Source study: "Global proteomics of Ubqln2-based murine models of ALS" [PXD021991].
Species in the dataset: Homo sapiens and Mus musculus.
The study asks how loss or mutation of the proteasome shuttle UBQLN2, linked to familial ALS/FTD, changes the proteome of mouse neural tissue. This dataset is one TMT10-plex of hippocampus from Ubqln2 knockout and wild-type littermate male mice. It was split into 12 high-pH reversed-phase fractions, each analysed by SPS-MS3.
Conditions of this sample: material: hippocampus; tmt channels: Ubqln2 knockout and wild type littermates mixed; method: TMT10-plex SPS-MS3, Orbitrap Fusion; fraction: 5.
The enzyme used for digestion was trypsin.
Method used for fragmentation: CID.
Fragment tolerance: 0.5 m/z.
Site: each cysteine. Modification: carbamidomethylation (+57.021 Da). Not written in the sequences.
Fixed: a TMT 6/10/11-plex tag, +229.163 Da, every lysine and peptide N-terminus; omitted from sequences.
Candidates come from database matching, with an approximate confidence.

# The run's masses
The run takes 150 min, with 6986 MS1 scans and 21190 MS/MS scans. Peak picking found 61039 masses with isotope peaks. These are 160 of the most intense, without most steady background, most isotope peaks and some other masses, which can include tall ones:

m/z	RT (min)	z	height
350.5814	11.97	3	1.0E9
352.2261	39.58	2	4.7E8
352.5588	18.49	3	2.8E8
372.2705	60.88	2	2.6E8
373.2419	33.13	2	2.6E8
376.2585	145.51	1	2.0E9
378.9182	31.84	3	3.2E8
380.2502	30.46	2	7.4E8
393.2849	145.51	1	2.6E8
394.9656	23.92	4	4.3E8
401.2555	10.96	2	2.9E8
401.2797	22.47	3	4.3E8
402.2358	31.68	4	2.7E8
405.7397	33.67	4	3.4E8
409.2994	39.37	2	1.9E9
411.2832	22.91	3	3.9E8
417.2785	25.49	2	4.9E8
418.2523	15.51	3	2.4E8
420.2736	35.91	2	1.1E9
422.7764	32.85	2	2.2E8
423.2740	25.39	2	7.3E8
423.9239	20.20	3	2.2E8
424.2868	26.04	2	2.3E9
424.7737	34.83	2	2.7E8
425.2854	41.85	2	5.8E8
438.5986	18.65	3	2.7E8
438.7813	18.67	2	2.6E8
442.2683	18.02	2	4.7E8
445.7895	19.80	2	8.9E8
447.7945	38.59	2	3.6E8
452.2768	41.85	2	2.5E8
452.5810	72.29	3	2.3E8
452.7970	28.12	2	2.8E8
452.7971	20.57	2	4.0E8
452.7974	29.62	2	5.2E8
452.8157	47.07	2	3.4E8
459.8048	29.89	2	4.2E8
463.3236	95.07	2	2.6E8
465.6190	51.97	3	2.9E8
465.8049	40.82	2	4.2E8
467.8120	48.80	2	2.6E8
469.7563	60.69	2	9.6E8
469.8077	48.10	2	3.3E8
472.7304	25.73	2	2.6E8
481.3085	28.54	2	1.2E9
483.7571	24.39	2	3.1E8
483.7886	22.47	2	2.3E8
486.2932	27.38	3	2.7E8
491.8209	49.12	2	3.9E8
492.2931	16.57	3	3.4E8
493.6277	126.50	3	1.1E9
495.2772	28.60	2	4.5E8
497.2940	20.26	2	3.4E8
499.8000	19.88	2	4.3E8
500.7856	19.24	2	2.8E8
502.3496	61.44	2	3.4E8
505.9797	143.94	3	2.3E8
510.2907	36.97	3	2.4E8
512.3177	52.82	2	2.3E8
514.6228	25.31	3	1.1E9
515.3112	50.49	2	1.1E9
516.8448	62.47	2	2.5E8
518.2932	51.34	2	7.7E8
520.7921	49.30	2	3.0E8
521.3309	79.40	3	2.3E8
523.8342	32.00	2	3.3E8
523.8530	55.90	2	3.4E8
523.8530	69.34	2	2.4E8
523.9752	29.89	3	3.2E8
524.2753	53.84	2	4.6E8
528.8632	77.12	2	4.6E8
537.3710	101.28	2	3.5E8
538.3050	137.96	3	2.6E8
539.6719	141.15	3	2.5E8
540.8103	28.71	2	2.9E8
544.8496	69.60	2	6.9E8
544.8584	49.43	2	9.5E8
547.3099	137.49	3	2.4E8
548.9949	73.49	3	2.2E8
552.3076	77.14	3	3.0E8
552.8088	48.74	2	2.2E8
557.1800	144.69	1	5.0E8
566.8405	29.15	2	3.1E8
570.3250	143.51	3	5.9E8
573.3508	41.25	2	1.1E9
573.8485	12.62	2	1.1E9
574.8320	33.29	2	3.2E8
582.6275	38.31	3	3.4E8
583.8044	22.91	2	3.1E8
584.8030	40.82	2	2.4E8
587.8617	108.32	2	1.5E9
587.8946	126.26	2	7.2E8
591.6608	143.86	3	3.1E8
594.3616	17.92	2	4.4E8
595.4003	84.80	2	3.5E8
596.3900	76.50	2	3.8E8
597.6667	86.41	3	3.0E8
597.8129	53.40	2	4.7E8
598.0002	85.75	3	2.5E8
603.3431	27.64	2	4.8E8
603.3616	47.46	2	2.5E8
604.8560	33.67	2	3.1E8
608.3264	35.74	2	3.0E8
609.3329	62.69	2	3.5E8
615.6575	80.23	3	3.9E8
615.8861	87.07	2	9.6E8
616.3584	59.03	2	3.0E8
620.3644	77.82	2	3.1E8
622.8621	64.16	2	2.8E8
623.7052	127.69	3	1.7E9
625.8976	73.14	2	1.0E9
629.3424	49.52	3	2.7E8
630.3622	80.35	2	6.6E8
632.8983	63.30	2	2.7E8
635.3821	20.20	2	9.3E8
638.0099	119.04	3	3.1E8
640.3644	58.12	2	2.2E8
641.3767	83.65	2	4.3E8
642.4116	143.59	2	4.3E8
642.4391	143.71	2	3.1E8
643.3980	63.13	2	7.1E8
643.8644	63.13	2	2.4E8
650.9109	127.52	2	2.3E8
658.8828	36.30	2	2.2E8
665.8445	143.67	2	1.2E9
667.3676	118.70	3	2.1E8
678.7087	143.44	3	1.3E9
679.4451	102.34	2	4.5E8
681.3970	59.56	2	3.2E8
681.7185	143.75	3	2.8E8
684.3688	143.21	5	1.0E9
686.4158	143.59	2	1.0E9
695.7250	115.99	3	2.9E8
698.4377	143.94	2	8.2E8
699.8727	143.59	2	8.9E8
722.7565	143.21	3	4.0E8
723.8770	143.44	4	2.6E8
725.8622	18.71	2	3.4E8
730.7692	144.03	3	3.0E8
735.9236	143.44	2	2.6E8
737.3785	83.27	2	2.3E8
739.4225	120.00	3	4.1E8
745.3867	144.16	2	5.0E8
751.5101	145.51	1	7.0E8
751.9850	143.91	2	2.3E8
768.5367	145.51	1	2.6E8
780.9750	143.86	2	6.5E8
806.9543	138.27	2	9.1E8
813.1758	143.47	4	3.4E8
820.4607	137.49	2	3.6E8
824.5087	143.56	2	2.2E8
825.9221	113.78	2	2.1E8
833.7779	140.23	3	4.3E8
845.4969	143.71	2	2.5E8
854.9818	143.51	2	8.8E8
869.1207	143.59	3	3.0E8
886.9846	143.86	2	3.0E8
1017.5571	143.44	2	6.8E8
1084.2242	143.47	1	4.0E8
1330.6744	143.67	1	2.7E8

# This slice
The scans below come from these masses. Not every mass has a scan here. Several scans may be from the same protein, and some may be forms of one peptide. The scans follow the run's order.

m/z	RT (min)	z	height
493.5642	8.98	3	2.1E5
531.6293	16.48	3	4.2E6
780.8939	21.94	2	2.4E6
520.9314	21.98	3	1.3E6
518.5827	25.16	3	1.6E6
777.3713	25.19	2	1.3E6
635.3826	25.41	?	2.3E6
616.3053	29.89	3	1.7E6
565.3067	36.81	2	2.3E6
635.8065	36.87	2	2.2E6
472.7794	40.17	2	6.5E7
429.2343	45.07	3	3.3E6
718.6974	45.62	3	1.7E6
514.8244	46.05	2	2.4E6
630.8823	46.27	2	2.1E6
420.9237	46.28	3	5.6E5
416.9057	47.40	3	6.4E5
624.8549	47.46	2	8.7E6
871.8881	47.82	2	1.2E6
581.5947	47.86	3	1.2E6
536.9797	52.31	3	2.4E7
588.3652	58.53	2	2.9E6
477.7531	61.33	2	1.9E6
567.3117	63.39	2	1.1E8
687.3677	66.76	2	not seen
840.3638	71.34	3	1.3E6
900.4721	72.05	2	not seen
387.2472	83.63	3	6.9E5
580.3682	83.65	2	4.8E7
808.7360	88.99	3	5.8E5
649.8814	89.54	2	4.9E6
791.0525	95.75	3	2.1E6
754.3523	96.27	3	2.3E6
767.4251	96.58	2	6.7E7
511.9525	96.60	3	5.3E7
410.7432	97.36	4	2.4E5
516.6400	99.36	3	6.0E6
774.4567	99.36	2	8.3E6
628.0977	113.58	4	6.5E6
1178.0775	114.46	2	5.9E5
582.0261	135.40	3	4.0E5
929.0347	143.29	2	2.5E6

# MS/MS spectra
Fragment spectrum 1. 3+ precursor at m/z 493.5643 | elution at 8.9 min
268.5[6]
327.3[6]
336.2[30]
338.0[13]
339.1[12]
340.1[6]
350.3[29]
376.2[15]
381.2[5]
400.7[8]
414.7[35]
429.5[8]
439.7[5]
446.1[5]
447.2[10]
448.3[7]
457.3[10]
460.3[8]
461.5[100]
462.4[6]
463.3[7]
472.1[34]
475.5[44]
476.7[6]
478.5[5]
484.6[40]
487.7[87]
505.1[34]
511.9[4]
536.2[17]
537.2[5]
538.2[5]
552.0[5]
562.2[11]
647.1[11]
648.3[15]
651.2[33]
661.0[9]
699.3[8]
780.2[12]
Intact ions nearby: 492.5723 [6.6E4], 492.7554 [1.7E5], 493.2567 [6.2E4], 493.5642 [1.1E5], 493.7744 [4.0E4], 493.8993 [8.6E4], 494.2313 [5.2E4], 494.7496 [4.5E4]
Suggested sequence: CDGHEDCK
Confidence in the match: 0.99
Source protein: Low-density lipoprotein receptor-related protein 1B (Lrp1b, Q9JI18)
Annotation: 268.5 y2++, 350.3 b4++, 376.2 y1+, 414.7 b5++, 472.1 b6++, 505.1 b2+, 536.2 y2+, 537.2 y2+ M+1, 552.0 b7++, 562.2 b3+, 651.2 y3+, 699.3 b4+, 780.2 y4+

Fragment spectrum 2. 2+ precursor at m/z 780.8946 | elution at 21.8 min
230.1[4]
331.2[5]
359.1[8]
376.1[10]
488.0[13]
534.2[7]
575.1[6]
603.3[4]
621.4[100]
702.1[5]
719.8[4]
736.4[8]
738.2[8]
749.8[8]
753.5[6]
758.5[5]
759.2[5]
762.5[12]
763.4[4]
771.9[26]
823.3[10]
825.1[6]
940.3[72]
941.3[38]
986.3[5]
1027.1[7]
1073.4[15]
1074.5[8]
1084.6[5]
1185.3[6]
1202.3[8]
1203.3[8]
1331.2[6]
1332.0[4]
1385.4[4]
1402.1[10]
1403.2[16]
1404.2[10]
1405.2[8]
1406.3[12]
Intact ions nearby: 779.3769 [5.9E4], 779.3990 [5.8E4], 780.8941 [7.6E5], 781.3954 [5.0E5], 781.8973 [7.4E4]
Suggested sequence: EESYSDSGTK
Confidence in the match: 0.99
Source protein: Calmodulin regulated spectrin-associated protein 1 (Camsap1, A0A0A0MQE5)
Annotation: 331.2 a1+, 359.1 b1+, 376.1 y1+, 488.0 b2+, 534.2 y3+, 575.1 b3+, 603.3 y4-H2O+, 621.4 y4+, 736.4 y5+, 738.2 b4+, 771.9 prec-H2O++, 823.3 y6+, 825.1 b5+, 940.3 b6+, 941.3 b6+ M+1, 986.3 y7+, 1073.4 y8+, 1074.5 y8+ M+1, 1202.3 y9+

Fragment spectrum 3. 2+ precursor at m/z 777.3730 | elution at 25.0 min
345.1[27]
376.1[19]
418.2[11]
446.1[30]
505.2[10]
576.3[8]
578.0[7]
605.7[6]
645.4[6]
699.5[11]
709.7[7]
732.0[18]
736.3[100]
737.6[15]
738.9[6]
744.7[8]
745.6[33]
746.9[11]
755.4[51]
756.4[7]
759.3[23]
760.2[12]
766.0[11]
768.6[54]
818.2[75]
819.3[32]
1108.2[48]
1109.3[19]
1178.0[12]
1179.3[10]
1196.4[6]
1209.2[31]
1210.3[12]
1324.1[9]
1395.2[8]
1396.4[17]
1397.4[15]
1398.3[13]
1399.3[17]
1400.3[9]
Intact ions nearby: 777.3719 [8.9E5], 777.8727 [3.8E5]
Suggested sequence: DTPCDCAEK
Confidence in the match: 0.99
Source protein: Ankyrin repeat and IBR domain-containing protein 1 (Ankib1, Q6ZPS6)
Annotation: 345.1 b1+, 376.1 y1+, 418.2 a2+, 446.1 b2+, 505.2 y2+, 576.3 y3+, 605.7 y8++, 736.3 y4+, 768.6 prec-H2O++, 818.2 b5+, 819.3 b5+ M+1, 1108.2 y7+, 1109.3 y7+ M+1, 1209.2 y8+, 1210.3 y8+ M+1

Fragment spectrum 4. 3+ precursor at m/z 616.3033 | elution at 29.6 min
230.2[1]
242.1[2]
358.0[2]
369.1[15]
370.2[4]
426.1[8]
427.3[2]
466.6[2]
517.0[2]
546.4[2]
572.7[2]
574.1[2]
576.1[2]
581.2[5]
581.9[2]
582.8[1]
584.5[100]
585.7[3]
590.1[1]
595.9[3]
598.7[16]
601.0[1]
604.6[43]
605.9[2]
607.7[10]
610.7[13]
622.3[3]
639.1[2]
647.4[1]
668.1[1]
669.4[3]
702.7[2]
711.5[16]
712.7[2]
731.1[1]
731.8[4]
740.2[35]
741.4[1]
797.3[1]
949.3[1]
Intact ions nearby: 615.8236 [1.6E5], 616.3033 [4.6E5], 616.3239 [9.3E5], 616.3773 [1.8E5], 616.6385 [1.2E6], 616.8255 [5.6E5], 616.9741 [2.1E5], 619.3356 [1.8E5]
Suggested sequence: ELTSDSSTENQGPPR
Confidence in the match: 0.90
Source protein: CTTNBP2 N-terminal-like protein (Cttnbp2nl, Q99LJ0)
Annotation: 369.1 y3+, 370.2 y3+ M+1, 426.1 y4+, 427.3 y4+ M+1, 517.0 b8-H2O++, 581.2 b9-H2O++, 610.7 prec-H2O+++, 711.5 b11++, 740.2 b12++

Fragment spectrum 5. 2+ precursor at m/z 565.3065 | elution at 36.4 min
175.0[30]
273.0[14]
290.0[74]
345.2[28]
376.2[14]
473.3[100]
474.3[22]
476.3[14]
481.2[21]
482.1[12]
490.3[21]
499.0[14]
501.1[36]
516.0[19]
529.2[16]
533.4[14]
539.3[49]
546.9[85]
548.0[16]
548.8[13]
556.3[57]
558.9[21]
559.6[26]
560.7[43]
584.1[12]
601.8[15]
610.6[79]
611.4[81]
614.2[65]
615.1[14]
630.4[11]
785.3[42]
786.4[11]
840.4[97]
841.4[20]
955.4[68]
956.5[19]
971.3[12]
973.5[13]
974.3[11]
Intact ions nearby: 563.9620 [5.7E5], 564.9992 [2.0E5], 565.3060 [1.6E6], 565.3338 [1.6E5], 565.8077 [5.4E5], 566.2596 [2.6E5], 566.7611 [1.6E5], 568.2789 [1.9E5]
Suggested sequence: DGVLPEDR
Confidence in the match: 0.95
Source protein: Tyrosine-protein kinase Mer (Mertk, Q60805)
Annotation: 175.0 y1+, 273.0 y2-NH3+, 290.0 y2+, 345.2 b1+, 473.3 a3+, 499.0 y4-NH3+, 501.1 b3+, 516.0 y4+, 556.3 prec-H2O++, 614.2 b4+, 615.1 b4+ M+1, 785.3 y7+, 786.4 y7+ M+1, 840.4 b6+, 841.4 b6+ M+1, 955.4 b7+, 956.5 b7+ M+1

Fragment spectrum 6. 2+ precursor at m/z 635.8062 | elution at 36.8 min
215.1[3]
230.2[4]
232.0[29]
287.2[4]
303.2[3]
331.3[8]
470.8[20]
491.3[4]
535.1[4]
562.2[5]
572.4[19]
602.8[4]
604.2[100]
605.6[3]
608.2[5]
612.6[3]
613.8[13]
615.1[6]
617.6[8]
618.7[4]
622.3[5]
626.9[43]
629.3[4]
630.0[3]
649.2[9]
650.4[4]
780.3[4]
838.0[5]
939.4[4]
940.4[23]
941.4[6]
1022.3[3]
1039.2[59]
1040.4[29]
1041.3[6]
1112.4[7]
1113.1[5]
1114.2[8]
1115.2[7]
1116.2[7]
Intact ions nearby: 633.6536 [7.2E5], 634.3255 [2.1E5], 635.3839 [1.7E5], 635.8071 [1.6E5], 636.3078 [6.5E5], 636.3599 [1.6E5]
Suggested sequence: TGFNMGSDGR
Confidence in the match: 0.99
Source protein: Low-density lipoprotein receptor-related protein 1B (Lrp1b, Q9JI18)
Annotation: 215.1 y2-NH3+, 232.0 y2+, 303.2 a1+, 331.3 b1+, 470.8 y9++, 491.3 y5+, 535.1 b3+, 604.2 y6-H2O+, 622.3 y6+, 626.9 prec-H2O++, 649.2 b4+, 650.4 b4+ M+1, 780.3 b5+, 940.4 y9+, 941.4 y9+ M+1, 1022.3 b8-NH3+, 1039.2 b8+, 1040.4 b8+ M+1

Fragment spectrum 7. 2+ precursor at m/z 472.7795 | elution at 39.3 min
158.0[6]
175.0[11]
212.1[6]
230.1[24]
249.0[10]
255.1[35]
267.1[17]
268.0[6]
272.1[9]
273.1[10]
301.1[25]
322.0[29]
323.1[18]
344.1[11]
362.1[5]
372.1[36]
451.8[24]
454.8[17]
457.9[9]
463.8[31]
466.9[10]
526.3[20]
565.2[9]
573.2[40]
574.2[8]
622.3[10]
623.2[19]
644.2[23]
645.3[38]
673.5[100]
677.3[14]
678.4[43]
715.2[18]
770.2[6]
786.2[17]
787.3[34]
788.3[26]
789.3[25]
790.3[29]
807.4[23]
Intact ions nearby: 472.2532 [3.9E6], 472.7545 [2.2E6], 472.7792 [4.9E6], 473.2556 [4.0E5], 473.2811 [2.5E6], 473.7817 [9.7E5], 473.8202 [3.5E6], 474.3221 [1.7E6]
Suggested sequence: AAPGFPR
Confidence in the match: 0.95
Source protein: Brevican core protein (Bcan, Q61361)
Annotation: 158.0 y1-NH3+, 175.0 y1+, 255.1 y2-NH3+, 272.1 y2+, 273.1 a1+, 301.1 b1+, 344.1 a2+, 372.1 b2+, 463.8 prec-H2O++, 526.3 b4+, 573.2 y5+, 574.2 y5+ M+1, 644.2 y6+, 673.5 b5+, 770.2 b6+

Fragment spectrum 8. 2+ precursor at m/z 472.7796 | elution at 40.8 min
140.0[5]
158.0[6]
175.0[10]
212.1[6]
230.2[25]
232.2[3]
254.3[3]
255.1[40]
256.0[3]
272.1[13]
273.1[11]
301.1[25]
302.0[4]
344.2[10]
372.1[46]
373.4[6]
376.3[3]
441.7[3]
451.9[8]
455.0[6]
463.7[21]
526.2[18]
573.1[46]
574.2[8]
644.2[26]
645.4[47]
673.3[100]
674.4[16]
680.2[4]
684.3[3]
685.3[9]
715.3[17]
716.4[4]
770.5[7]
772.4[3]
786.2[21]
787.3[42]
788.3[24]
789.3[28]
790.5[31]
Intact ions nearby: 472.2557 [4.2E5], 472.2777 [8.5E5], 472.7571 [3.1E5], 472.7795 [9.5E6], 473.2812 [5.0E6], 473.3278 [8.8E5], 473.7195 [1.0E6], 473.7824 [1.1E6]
Same precursor as scan 7, but 2 min later. The peaks in common include scan 7's b2+, b4+, b5+, b6+, y1+, y2+, y5+ and y6+.
Suggested sequence: AAPGFPR
Confidence in the match: 0.95
Source protein: Brevican core protein (Bcan, Q61361)
Annotation: 158.0 y1-NH3+, 175.0 y1+, 255.1 y2-NH3+, 272.1 y2+, 301.1 b1+, 344.2 a2+, 372.1 b2+, 463.7 prec-H2O++, 526.2 b4+, 573.1 y5+, 574.2 y5+ M+1, 644.2 y6+, 673.3 b5+, 674.4 b5+ M+1, 770.5 b6+

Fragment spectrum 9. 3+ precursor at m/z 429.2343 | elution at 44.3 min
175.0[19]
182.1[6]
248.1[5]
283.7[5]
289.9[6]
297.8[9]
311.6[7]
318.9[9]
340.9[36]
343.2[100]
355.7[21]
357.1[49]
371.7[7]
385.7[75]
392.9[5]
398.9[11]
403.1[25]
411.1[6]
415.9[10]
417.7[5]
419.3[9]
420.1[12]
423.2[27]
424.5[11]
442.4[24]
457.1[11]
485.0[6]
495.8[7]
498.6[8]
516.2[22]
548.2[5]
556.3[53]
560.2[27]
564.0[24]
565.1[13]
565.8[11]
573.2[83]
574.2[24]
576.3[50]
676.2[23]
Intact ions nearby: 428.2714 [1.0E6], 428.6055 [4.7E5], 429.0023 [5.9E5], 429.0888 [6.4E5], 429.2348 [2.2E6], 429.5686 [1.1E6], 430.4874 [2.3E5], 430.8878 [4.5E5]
Suggested sequence: VSCHGLLDR
Confidence in the match: 0.99
Source protein: Copine-6 (Cpne6, Q9Z140)
Annotation: 175.0 y1+, 289.9 y2+, 355.7 y6++, 357.1 b4++, 385.7 b5++, 403.1 y3+, 423.2 prec-H2O+++, 442.4 b6++, 498.6 b7++, 516.2 y4+, 548.2 a3+, 556.3 b8++, 573.2 y5+, 574.2 y5+ M+1, 576.3 b3+

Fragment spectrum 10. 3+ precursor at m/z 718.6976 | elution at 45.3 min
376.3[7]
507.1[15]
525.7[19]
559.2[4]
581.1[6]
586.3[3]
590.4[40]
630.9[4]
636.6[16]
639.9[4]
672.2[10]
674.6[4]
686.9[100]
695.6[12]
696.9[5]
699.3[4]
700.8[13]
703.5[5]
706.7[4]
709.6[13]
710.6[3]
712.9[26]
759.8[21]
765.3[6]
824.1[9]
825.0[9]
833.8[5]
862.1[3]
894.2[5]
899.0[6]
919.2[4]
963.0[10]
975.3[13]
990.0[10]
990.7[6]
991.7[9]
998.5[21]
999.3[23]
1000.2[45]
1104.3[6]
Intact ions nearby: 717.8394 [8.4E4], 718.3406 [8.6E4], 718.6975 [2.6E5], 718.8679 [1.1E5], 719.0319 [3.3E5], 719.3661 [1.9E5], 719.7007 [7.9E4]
Suggested sequence: SNGALSSEEREEEMK
Confidence in the match: 0.99
Source protein: ELKS/Rab6-interacting/CAST family member 1 (Erc1, Q99MI1)
Annotation: 376.3 y1+, 507.1 y2+, 525.7 y6++, 559.2 b4+, 590.4 y7++, 630.9 b10++, 672.2 b5+, 695.6 b11++, 712.9 prec-H2O+++, 759.8 b12++, 765.3 y4+, 824.1 b13++, 833.8 y12++, 894.2 y5+, 919.2 y14++, 975.3 b8+, 1104.3 b9+

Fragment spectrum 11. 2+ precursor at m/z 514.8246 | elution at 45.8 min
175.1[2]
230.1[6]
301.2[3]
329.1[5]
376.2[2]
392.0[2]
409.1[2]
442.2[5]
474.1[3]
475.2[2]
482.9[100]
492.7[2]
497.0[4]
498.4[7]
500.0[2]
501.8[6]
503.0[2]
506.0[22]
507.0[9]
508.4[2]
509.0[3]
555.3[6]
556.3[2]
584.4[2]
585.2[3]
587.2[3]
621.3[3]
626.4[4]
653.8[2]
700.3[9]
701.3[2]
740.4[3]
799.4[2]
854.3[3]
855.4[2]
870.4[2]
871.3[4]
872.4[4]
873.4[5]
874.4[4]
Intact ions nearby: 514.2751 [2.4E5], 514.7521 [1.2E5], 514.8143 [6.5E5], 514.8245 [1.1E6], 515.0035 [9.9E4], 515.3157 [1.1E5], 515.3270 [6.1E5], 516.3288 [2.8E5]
Suggested sequence: VLLANNR
Confidence in the match: 0.98
Source protein: Low-density lipoprotein receptor-related protein 1B (Lrp1b, Q9JI18)
Annotation: 301.2 a1+, 329.1 b1+, 442.2 b2+, 474.1 y4+, 506.0 prec-H2O++, 555.3 b3+, 556.3 b3+ M+1, 587.2 y5+, 626.4 b4+, 700.3 y6+, 701.3 y6+ M+1, 740.4 b5+, 854.3 b6+, 855.4 b6+ M+1

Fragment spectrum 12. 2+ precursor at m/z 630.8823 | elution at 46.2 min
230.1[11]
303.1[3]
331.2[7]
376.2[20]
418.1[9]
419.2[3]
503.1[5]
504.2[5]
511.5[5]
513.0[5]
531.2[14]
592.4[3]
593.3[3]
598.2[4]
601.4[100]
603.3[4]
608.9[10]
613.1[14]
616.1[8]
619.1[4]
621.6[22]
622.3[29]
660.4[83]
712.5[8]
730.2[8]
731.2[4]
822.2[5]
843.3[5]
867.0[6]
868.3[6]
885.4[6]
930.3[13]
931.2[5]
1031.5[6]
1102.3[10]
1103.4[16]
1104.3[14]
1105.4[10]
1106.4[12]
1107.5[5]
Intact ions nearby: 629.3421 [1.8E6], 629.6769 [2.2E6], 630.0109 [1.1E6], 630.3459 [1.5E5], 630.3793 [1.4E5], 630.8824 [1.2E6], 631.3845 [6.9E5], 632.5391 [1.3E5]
Suggested sequence: TSLEPQK
Confidence in the match: 0.99
Source protein: 1-phosphatidylinositol 4,5-bisphosphate phosphodiesterase beta-3 (Plcb3, P51432)
Annotation: 303.1 a1+, 331.2 b1+, 376.2 y1+, 418.1 b2+, 419.2 b2+ M+1, 503.1 a3+, 504.2 y2+, 531.2 b3+, 601.4 y3+, 621.6 prec-H2O++, 660.4 b4+, 712.5 y4-H2O+, 730.2 y4+, 731.2 y4+ M+1, 843.3 y5+, 868.3 b6-NH3+, 885.4 b6+, 930.3 y6+, 931.2 y6+ M+1

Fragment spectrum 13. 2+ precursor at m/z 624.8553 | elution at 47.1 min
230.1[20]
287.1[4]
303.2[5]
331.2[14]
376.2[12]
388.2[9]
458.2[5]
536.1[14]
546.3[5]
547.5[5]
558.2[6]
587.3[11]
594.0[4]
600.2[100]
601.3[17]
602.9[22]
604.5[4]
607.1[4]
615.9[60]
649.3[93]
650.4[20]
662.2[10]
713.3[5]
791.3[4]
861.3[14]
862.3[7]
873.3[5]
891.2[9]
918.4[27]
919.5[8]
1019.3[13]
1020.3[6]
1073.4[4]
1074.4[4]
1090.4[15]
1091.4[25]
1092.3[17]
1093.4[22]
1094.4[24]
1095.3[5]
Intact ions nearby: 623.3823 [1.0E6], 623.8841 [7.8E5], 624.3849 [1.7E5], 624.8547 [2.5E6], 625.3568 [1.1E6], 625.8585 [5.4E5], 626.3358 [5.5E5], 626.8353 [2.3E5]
Suggested sequence: TGPDLCK
Confidence in the match: 0.98
Source protein: a variant or close relative of Versican core protein (Vcan, Q62059)
Annotation: 303.2 a1+, 331.2 b1+, 376.2 y1+, 388.2 b2+, 536.1 y2+, 600.2 b4+, 601.3 b4+ M+1, 615.9 prec-H2O++, 649.3 y3+, 650.4 y3+ M+1, 713.3 b5+, 861.3 y5+, 862.3 y5+ M+1, 873.3 b6+, 918.4 y6+, 919.5 y6+ M+1

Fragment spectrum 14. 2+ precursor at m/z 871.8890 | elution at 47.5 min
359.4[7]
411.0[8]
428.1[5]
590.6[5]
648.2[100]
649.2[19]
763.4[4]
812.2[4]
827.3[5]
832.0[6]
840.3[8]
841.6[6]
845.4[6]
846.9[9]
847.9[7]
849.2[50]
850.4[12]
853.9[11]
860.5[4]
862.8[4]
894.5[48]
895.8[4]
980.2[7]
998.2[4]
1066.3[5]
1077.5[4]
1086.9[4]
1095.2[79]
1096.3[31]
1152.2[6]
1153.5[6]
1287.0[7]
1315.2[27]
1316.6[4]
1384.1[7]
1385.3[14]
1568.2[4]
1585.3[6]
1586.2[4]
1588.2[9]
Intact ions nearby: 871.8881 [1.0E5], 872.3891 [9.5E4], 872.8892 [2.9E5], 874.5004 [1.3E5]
Suggested sequence: EACSGDMDGYPGVR
Confidence in the match: 0.99
Source protein: Brevican core protein (Bcan, Q61361)
Annotation: 411.0 y4-NH3+, 428.1 y4+, 648.2 y6+, 849.2 b6+, 850.4 b6+ M+1, 862.8 prec-H2O++, 894.5 y8+, 980.2 b7+, 1066.3 y10+, 1095.2 b8+, 1096.3 b8+ M+1, 1152.2 b9+, 1153.5 y11+, 1315.2 b10+

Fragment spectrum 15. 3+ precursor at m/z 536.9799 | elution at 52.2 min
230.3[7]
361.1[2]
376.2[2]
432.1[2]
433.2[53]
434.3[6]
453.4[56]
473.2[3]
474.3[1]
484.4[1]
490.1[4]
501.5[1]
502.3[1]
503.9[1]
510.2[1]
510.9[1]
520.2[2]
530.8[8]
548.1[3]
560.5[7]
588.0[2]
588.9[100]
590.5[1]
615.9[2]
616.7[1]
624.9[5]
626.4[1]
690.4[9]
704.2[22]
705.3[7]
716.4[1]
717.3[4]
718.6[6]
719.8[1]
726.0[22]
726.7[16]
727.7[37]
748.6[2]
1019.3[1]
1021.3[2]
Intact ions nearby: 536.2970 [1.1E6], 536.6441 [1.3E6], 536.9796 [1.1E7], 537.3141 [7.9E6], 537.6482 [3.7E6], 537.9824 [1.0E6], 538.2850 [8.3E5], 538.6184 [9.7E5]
Suggested sequence: MEVDKN(deam)GK
Confidence in the match: 0.95
Source protein: Versican core protein (Vcan, Q62059)
Annotation: 361.1 b1+, 433.2 y2+, 434.3 y2+ M+1, 453.4 y4++, 473.2 b2-NH3+, 474.3 b2-NH3+ M+1, 490.1 b2+, 530.8 prec-H2O+++, 548.1 y3+, 560.5 y6++, 588.9 b6++, 624.9 y7++, 704.2 b4+, 705.3 b4+ M+1

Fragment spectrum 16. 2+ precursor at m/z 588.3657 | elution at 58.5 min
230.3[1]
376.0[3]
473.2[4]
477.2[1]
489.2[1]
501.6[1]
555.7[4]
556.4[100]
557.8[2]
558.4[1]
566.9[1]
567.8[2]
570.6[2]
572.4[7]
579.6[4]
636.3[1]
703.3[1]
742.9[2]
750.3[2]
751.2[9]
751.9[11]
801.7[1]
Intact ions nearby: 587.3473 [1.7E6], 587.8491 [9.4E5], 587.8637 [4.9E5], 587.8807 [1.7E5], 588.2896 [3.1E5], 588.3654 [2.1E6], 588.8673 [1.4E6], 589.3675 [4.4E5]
Suggested sequence: GLGVM(ox)PK
Confidence in the match: 0.70
Not ruled out: GIGVM(ox)PK (prob. 0.05)
The sequence fits with Ile and with Leu.
Source protein: Coronin-2B (Coro2b, Q8BH44) (or a close relative), if the peptide is right
Annotation, taking the likeliest candidate: 376.0 y1+, 473.2 y2+, 556.4 b4+

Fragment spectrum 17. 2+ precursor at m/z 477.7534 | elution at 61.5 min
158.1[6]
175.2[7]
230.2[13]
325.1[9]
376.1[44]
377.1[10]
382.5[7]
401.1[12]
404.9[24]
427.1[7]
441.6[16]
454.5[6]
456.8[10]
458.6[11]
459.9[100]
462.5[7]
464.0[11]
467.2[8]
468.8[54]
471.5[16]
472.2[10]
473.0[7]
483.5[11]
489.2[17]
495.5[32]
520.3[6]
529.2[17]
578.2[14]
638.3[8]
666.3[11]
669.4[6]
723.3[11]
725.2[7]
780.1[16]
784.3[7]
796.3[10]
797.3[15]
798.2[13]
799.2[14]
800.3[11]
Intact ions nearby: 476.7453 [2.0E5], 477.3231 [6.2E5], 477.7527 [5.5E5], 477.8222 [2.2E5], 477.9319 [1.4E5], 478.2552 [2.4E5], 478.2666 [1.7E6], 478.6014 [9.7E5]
Suggested sequence: none found

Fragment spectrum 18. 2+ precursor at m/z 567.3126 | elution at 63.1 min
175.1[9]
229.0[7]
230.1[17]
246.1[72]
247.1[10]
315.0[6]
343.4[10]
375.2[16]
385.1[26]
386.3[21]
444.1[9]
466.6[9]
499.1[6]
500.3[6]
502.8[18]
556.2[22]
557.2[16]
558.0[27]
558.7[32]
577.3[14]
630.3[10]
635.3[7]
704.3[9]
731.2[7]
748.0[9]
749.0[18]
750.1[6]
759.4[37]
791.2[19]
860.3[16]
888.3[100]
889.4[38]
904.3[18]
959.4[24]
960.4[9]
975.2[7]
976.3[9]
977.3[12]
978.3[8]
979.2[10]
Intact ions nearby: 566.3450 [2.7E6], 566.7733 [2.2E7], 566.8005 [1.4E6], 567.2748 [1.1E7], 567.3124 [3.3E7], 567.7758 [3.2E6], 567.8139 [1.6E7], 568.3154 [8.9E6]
Suggested sequence: LTWEEAR
Confidence in the match: 0.98
Source protein: Brevican core protein (Bcan, Q61361)
Annotation: 175.1 y1+, 229.0 y2-NH3+, 246.1 y2+, 315.0 a1+, 343.4 b1+, 375.2 y3+, 444.1 b2+, 558.7 prec-H2O++, 630.3 b3+, 759.4 b4+, 791.2 y6+, 888.3 b5+, 889.4 b5+ M+1, 959.4 b6+, 960.4 b6+ M+1

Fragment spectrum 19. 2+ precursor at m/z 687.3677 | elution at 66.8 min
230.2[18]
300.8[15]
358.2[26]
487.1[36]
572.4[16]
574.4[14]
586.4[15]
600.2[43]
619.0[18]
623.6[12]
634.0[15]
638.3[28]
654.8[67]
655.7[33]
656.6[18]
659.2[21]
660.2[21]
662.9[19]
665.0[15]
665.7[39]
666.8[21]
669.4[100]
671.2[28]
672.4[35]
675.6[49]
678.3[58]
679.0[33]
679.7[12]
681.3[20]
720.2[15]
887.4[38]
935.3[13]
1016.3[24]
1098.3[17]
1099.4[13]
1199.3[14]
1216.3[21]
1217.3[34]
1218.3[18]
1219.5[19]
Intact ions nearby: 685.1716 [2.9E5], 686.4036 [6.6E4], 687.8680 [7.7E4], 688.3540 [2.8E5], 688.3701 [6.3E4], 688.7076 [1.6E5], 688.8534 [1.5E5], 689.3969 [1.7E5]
Suggested sequence: QEISTFYTR
Confidence in the match: 0.99
Source protein: Metal transporter CNNM1 (Cnnm1, Q0GA42)
Annotation: 358.2 b1+, 487.1 b2+, 600.2 b3+, 678.3 prec-H2O++, 887.4 y7+, 935.3 b6+, 1016.3 y8+

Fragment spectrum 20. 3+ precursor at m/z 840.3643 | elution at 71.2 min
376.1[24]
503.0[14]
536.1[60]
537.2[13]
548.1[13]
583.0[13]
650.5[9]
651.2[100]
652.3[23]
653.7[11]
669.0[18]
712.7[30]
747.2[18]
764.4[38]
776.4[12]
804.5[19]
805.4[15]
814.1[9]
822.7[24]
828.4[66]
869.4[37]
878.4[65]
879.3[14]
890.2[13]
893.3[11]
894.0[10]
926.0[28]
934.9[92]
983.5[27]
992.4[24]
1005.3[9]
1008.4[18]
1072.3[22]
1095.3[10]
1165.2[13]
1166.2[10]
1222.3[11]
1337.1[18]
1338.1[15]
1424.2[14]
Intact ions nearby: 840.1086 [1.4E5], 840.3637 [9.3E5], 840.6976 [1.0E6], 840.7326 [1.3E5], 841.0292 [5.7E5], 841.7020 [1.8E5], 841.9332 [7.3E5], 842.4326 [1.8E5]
Suggested sequence: LCDGTNDCGDSSDELDCK
Confidence in the match: 0.99
Source protein: Low-density lipoprotein receptor-related protein 1B (Lrp1b, Q9JI18)
Annotation: 376.1 y1+, 503.0 b2+, 536.1 y2+, 537.2 y2+ M+1, 548.1 y7++, 651.2 y3+, 652.3 y3+ M+1, 712.7 b11++, 747.2 y4-NH3+ or b12-H2O++, 764.4 y4+, 776.4 b5+, 814.1 b13++, 869.4 b14-H2O++, 878.4 b14++, 890.2 b6+, 893.3 y5+, 934.9 b15++, 983.5 b16-H2O++, 992.4 b16++, 1005.3 b7+, 1008.4 y6+, 1072.3 b17++, 1095.3 y7+, 1165.2 b8+, 1166.2 b8+ M+1, 1222.3 b9+

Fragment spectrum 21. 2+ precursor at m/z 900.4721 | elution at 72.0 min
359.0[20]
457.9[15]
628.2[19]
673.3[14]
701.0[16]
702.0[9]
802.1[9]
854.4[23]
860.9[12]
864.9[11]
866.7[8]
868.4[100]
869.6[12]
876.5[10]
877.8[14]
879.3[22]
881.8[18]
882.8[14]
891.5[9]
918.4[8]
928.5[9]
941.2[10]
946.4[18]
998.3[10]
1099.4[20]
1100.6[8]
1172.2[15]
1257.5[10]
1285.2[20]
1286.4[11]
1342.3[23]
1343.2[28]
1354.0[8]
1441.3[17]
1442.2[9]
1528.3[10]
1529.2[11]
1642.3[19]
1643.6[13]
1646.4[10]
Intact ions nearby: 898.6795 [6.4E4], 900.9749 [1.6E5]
Suggested sequence: EVGGETGSPELSGVPR
Confidence in the match: 0.99
Source protein: Brevican core protein (Bcan, Q61361)
Annotation: 359.0 b1+, 457.9 b2+, 628.2 y6+, 701.0 b5+, 702.0 b5+ M+1, 802.1 b6+, 854.4 y8+, 891.5 prec-H2O++, 918.4 a8+, 941.2 y9+, 946.4 b8+, 998.3 y10+, 1099.4 y11+, 1100.6 y11+ M+1, 1172.2 b10+, 1285.2 y13+ or b11+, 1342.3 y14+, 1441.3 y15+, 1442.2 y15+ M+1, 1528.3 b14+, 1529.2 b14+ M+1

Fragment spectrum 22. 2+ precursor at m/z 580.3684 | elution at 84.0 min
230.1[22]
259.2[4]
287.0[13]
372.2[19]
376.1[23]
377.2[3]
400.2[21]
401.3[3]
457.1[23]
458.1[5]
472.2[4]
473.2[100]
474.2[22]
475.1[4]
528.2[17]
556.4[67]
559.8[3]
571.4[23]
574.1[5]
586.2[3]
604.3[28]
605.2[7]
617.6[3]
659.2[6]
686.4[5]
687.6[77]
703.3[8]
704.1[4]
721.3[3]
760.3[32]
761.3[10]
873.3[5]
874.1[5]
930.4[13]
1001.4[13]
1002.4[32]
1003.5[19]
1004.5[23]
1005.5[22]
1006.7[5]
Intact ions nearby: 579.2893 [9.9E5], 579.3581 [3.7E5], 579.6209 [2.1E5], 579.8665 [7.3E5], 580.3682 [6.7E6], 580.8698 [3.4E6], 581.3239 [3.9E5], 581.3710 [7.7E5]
Suggested sequence: GLGVMPK
Confidence in the match: 0.90
Not ruled out: GIGVMPK (prob. 0.10)
The sequence fits with Ile and with Leu.
Source protein: Coronin-2B (Coro2b, Q8BH44) (or a close relative)
Annotation, taking the likeliest candidate: 259.2 a1+, 287.0 b1+, 372.2 a2+, 376.1 y1+, 377.2 y1+ M+1, 400.2 b2+, 401.3 b2+ M+1, 457.1 b3+, 458.1 b3+ M+1, 473.2 y2+, 474.2 y2+ M+1, 528.2 a4+, 556.4 b4+, 571.4 prec-H2O++, 586.2 y3-H2O+, 604.3 y3+, 605.2 y3+ M+1, 659.2 a5+, 686.4 y4-NH3+, 703.3 y4+, 760.3 y5+, 761.3 y5+ M+1, 873.3 y6+

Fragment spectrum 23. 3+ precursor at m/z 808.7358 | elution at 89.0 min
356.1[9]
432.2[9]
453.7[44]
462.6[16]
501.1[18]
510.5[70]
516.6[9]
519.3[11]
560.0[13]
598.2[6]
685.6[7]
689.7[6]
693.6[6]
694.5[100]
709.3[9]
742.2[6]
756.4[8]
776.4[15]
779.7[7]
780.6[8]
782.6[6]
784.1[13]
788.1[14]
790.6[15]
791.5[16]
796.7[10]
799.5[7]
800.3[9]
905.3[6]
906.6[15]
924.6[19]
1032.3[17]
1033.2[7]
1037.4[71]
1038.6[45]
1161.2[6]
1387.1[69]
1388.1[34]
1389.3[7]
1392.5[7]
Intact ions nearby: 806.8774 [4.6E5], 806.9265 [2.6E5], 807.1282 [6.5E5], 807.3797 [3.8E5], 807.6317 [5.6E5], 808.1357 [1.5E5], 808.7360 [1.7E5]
Suggested sequence: VGDPPQTLPEEPM(ox)EVQGAER
Confidence in the match: 0.90
Source protein: Large proline-rich protein BAG6 (Bag6, Q9Z1R2)
Annotation: 432.2 y4+, 462.6 b7++, 501.1 b3+, 516.6 y9++, 519.3 b8++, 560.0 y5+, 598.2 b4+, 694.5 y12++, 788.1 y7+, 1032.3 y9+, 1033.2 y9+ M+1, 1037.4 b8+, 1161.2 y10+, 1392.5 b11+

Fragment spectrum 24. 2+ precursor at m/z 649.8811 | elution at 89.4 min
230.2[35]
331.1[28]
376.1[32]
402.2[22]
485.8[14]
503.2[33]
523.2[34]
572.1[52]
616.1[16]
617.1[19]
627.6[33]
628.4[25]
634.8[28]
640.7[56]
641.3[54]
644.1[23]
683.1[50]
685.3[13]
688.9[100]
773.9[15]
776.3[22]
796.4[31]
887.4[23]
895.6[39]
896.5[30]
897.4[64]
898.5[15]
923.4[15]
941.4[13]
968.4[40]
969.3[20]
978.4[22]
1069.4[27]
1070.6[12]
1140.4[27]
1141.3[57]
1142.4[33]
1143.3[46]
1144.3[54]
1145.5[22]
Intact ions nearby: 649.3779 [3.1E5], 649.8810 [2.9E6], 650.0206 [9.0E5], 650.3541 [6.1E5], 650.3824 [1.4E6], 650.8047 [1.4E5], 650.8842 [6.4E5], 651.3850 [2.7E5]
Suggested sequence: TATLCFK
Confidence in the match: 0.99
Source protein: A-kinase anchor protein 5 (Akap5, D3YVF0)
Annotation: 331.1 b1+, 376.1 y1+, 402.2 b2+, 503.2 b3+, 523.2 y2+, 640.7 prec-H2O++, 683.1 y3+, 776.3 b5+, 796.4 y4+, 897.4 y5+, 898.5 y5+ M+1, 923.4 b6+, 968.4 y6+, 969.3 y6+ M+1

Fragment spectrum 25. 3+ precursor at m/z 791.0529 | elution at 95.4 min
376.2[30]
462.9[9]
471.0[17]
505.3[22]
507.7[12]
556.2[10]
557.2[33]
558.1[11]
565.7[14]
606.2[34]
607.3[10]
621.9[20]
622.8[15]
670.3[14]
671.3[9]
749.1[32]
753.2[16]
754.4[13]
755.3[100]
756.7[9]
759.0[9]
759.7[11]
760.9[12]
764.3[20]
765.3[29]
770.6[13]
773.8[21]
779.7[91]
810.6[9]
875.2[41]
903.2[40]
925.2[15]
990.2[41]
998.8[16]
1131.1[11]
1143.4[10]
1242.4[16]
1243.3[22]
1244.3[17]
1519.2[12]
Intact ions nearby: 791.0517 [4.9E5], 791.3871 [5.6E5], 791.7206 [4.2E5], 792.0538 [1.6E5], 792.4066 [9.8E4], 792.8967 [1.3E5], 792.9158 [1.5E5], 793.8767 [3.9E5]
Suggested sequence: DVILQDDDVDCTM(ox)TEK
Confidence in the match: 0.99
Source protein: Protein kinase C epsilon type (Prkce, P16054)
Annotation: 376.2 y1+, 505.3 y2+, 507.7 y6++, 557.2 b3+, 558.1 b3+ M+1, 606.2 y3+, 607.3 y3+ M+1, 621.9 b9++, 670.3 b4+, 753.2 y4+, 759.7 b11++, 925.2 b14-H2O++ or b14-NH3++, 998.8 b15++, 1143.4 b8+, 1242.4 b9+

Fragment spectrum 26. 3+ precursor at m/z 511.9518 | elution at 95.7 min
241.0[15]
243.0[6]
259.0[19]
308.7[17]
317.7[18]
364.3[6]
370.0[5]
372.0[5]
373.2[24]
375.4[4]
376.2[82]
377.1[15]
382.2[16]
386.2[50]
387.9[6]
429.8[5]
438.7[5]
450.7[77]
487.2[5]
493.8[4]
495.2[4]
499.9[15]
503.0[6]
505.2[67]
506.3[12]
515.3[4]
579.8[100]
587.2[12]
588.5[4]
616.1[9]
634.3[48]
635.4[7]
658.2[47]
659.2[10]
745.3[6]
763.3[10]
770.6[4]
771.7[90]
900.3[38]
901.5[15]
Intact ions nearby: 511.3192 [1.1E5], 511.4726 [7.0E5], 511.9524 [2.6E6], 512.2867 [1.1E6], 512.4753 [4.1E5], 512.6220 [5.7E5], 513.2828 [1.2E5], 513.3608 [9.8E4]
Suggested sequence: DLEALEEEK
Confidence in the match: 0.99
Source protein: Brevican core protein (Bcan, Q61361)
Annotation: 317.7 y3++, 373.2 y4-H2O++, 376.2 y1+, 377.1 y1+ M+1, 382.2 y4++, 386.2 b5++, 429.8 y5-H2O++, 438.7 y5++, 450.7 b6++, 487.2 y2-H2O+, 505.2 y2+, 506.3 y2+ M+1, 515.3 b7++, 579.8 b8++, 587.2 b3+, 634.3 y3+, 635.4 y3+ M+1, 658.2 b4+, 659.2 b4+ M+1, 745.3 y4-H2O+, 763.3 y4+, 900.3 b6+, 901.5 b6+ M+1

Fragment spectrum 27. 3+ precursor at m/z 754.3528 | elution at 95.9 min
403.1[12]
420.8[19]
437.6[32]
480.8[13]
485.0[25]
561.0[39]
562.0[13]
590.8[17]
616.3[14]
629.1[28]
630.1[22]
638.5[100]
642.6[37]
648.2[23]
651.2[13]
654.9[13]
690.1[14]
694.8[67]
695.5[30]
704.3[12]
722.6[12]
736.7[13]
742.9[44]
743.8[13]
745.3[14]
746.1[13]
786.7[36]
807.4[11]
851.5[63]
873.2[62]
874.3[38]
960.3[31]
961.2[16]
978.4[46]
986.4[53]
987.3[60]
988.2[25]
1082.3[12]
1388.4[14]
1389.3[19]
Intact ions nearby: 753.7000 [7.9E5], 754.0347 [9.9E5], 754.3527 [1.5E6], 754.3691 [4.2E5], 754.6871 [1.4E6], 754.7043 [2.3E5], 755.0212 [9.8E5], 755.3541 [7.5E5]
Suggested sequence: YSYLTEPSMSPQSPCER
Confidence in the match: 0.90
Source protein: Ankyrin-3 (Ank3, G5E8K5)
Annotation: 480.8 y8++, 561.0 y4+, 562.0 y4+ M+1, 629.1 y11-H2O++, 638.5 y11++, 648.2 y5+, 651.2 b9++, 694.8 b10++, 807.4 b12++, 873.2 y7+, 874.3 y7+ M+1, 960.3 y8+, 961.2 y8+ M+1, 986.4 b6+

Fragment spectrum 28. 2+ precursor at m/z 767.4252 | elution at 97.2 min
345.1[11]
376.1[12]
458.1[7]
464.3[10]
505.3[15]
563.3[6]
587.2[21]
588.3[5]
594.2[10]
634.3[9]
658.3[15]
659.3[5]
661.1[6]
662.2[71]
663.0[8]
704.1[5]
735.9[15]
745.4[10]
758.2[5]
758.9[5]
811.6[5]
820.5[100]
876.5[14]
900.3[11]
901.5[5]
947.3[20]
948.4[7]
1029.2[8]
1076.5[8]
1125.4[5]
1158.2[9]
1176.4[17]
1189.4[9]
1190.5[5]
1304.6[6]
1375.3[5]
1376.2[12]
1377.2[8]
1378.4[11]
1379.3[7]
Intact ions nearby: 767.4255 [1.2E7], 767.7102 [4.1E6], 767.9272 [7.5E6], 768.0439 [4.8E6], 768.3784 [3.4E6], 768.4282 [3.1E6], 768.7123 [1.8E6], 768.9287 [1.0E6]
The same neutral mass as scan 26, at another charge, but 2 min later. The peaks in common include scan 26's b3+, b4+, b6+, y1+, y2+ and y3+.
Suggested sequence: DLEALEEEK
Confidence in the match: 0.99
Source protein: Brevican core protein (Bcan, Q61361)
Annotation: 345.1 b1+, 376.1 y1+, 458.1 b2+, 505.3 y2+, 587.2 b3+, 588.3 b3+ M+1, 634.3 y3+, 658.3 b4+, 659.3 b4+ M+1, 745.4 y4-H2O+, 758.2 prec-H2O++, 876.5 y5+, 900.3 b6+, 947.3 y6+, 948.4 y6+ M+1, 1029.2 b7+, 1076.5 y7+, 1158.2 b8+, 1189.4 y8+, 1190.5 y8+ M+1

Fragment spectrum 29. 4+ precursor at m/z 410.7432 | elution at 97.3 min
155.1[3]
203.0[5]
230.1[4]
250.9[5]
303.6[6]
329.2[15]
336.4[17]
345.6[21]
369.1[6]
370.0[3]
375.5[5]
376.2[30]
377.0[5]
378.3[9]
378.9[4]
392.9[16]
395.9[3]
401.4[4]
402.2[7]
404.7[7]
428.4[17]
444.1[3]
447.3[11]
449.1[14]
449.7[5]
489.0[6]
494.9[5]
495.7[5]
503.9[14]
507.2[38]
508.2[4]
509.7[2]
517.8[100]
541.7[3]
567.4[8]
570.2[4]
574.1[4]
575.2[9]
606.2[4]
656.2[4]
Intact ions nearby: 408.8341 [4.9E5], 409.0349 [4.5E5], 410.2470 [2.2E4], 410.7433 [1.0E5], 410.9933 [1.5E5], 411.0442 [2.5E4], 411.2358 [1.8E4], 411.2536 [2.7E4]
Suggested sequence: RDWPLHVMK
Confidence in the match: 0.98
Source protein: Serine/threonine-protein kinase SMG1 (Smg1, Q8BKX6)
Annotation: 345.6 b6+++, 376.2 y1+, 377.0 y1+ M+1, 392.9 b4++, 449.1 b5++, 507.2 y2+, 508.2 y2+ M+1, 517.8 b6++, 567.4 b7++

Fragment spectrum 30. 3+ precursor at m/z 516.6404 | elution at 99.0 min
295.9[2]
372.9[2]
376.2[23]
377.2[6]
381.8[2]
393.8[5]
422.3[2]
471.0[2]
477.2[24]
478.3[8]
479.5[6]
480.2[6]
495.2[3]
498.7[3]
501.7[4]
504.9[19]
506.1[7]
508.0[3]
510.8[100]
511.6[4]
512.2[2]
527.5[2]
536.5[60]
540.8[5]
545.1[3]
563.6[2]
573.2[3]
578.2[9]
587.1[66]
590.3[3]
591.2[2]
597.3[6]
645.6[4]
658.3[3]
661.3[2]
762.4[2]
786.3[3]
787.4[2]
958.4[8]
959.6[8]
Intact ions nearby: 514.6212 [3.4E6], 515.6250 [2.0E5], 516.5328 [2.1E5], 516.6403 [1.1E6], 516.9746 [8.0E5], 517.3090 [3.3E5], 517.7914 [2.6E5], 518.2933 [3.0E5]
Suggested sequence: VTDLQGDLTK
Confidence in the match: 0.99
Source protein: WD repeat-containing protein 47 (Wdr47, Q8CGF6)
Annotation: 376.2 y1+, 377.2 y1+ M+1, 393.8 b5++, 422.3 b6++, 477.2 y2+, 478.3 y2+ M+1, 510.8 prec-H2O+++, 536.5 b8++, 545.1 b3+, 578.2 b9-H2O++ or b9-NH3++, 587.1 b9++, 590.3 y3+, 658.3 b4+, 762.4 y5+, 786.3 b5+, 787.4 b5+ M+1, 958.4 b7+

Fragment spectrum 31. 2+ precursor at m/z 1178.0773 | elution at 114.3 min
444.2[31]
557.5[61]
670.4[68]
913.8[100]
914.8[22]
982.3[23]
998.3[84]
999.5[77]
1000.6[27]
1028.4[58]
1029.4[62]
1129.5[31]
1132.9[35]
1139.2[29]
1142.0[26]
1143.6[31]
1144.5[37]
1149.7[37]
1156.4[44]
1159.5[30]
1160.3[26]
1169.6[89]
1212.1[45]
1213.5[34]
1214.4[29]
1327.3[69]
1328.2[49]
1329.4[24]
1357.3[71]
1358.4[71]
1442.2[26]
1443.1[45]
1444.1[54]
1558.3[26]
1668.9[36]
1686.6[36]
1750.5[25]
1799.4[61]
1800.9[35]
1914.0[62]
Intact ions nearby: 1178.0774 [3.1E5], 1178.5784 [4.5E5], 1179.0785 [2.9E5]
Compared with scan 25, this peptide measures about 16.00 Da lighter. Recurring here: that scan's b3+, b4+ and b8+.
Suggested sequence: DVILQDDDVDCTMTEK
Confidence in the match: 0.90
Source protein: Protein kinase C epsilon type (Prkce, P16054)
Annotation: 444.2 b2+, 557.5 b3+, 670.4 b4+, 998.3 y6+, 1028.4 b7+, 1143.6 b8+, 1212.1 y8+, 1327.3 y9+, 1328.2 y9+ M+1, 1357.3 b10+, 1358.4 b10+ M+1, 1442.2 y10+

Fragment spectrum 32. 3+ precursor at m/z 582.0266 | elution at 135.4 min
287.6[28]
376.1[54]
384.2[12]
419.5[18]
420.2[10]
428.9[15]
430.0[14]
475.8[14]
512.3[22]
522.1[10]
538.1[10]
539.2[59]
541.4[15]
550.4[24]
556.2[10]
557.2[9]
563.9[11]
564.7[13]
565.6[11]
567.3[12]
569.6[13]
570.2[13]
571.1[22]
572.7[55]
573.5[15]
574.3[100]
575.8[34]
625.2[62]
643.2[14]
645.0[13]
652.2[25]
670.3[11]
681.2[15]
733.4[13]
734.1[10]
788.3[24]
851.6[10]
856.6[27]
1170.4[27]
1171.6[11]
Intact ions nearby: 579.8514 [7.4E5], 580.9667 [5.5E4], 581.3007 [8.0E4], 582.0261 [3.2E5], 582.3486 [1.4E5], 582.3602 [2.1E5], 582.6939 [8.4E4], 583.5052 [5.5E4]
Suggested sequence: LITLSVQDAPTK
Confidence in the match: 0.99
Source protein: Microprocessor complex subunit DGCR8 (Dgcr8, Q9EQM6)
Annotation: 287.6 y3++, 376.1 y1+, 428.9 b6++, 538.1 y8++, 539.2 b3-H2O+, 541.4 b8-H2O++, 550.4 b8++, 556.2 y3-H2O+, 574.3 y3+, 575.8 prec-H2O+++, 625.2 b10-H2O++, 645.0 y10++, 670.3 b4+, 856.6 b6+, 1170.4 b9+ or y9-NH3+

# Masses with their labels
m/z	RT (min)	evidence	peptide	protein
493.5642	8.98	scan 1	CDGHEDCK	Lrp1b
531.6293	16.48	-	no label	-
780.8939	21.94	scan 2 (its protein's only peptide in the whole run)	EESYSDSGTK	Camsap1 (rests on one peptide)
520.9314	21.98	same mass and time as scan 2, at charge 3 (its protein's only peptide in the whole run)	EESYSDSGTK	Camsap1 (rests on one peptide)
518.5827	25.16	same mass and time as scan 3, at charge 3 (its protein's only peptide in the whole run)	DTPCDCAEK	Ankib1 (rests on one peptide)
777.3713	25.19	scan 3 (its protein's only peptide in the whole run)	DTPCDCAEK	Ankib1 (rests on one peptide)
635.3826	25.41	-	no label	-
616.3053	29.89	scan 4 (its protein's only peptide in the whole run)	ELTSDSSTENQGPPR	Cttnbp2nl (rests on one peptide)
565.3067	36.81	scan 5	DGVLPEDR	Mertk
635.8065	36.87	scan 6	TGFNMGSDGR	Lrp1b
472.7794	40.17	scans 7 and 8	AAPGFPR	Bcan
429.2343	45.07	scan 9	VSCHGLLDR	Cpne6
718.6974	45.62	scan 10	SNGALSSEEREEEMK	Erc1
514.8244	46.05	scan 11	VLLANNR	Lrp1b
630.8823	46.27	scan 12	TSLEPQK	Plcb3
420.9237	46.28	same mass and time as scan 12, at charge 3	TSLEPQK	Plcb3
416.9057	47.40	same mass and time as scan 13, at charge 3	TGPDLCK	a variant or close relative of Vcan
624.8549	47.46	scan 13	TGPDLCK	a variant or close relative of Vcan
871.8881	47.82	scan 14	EACSGDMDGYPGVR	Bcan
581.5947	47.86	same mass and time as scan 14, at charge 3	EACSGDMDGYPGVR	Bcan
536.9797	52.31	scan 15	MEVDKN(deam)GK	Vcan
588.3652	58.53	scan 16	GLGVM(ox)PK (uncertain)	Coro2b (or a close relative), if the peptide is right
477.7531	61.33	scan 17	no label	-
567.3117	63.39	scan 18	LTWEEAR	Bcan
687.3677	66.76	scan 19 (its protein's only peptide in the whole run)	QEISTFYTR	Cnnm1 (rests on one peptide)
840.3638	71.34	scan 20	LCDGTNDCGDSSDELDCK	Lrp1b
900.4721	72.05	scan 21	EVGGETGSPELSGVPR	Bcan
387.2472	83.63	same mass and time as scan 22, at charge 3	GLGVMPK	Coro2b (or a close relative)
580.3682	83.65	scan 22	GLGVMPK	Coro2b (or a close relative)
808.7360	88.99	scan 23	VGDPPQTLPEEPM(ox)EVQGAER	Bag6
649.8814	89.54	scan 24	TATLCFK	Akap5
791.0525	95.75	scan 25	DVILQDDDVDCTM(ox)TEK	Prkce
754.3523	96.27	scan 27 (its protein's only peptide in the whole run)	YSYLTEPSMSPQSPCER	Ank3 (rests on one peptide)
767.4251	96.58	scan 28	DLEALEEEK	Bcan
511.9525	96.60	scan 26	DLEALEEEK	Bcan
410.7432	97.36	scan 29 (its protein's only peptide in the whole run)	RDWPLHVMK	Smg1 (rests on one peptide)
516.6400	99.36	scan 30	VTDLQGDLTK	Wdr47
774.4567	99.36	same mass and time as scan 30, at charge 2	VTDLQGDLTK	Wdr47
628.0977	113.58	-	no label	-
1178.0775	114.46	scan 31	DVILQDDDVDCTMTEK	Prkce
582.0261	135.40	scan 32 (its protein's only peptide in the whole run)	LITLSVQDAPTK	Dgcr8 (rests on one peptide)
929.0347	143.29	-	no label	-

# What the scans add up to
- Scans 1, 6, 11 and 20: 4 peptides of Low-density lipoprotein receptor-related protein 1B (Lrp1b, Q9JI18). These scans cover residues 505-514, 2496-2502, 2570-2587 and 3572-3579 of its 4599 residues.
- Scans 7, 8, 14, 18, 21, 26 and 28: 5 peptides of Brevican core protein (Bcan, Q61361). These scans cover residues 69-75, 221-234, 267-273, 456-464 and 539-554 of its 883 residues.
- Scans 13 and 15: 2 peptides of Versican core protein (Vcan, Q62059) or of its close relatives.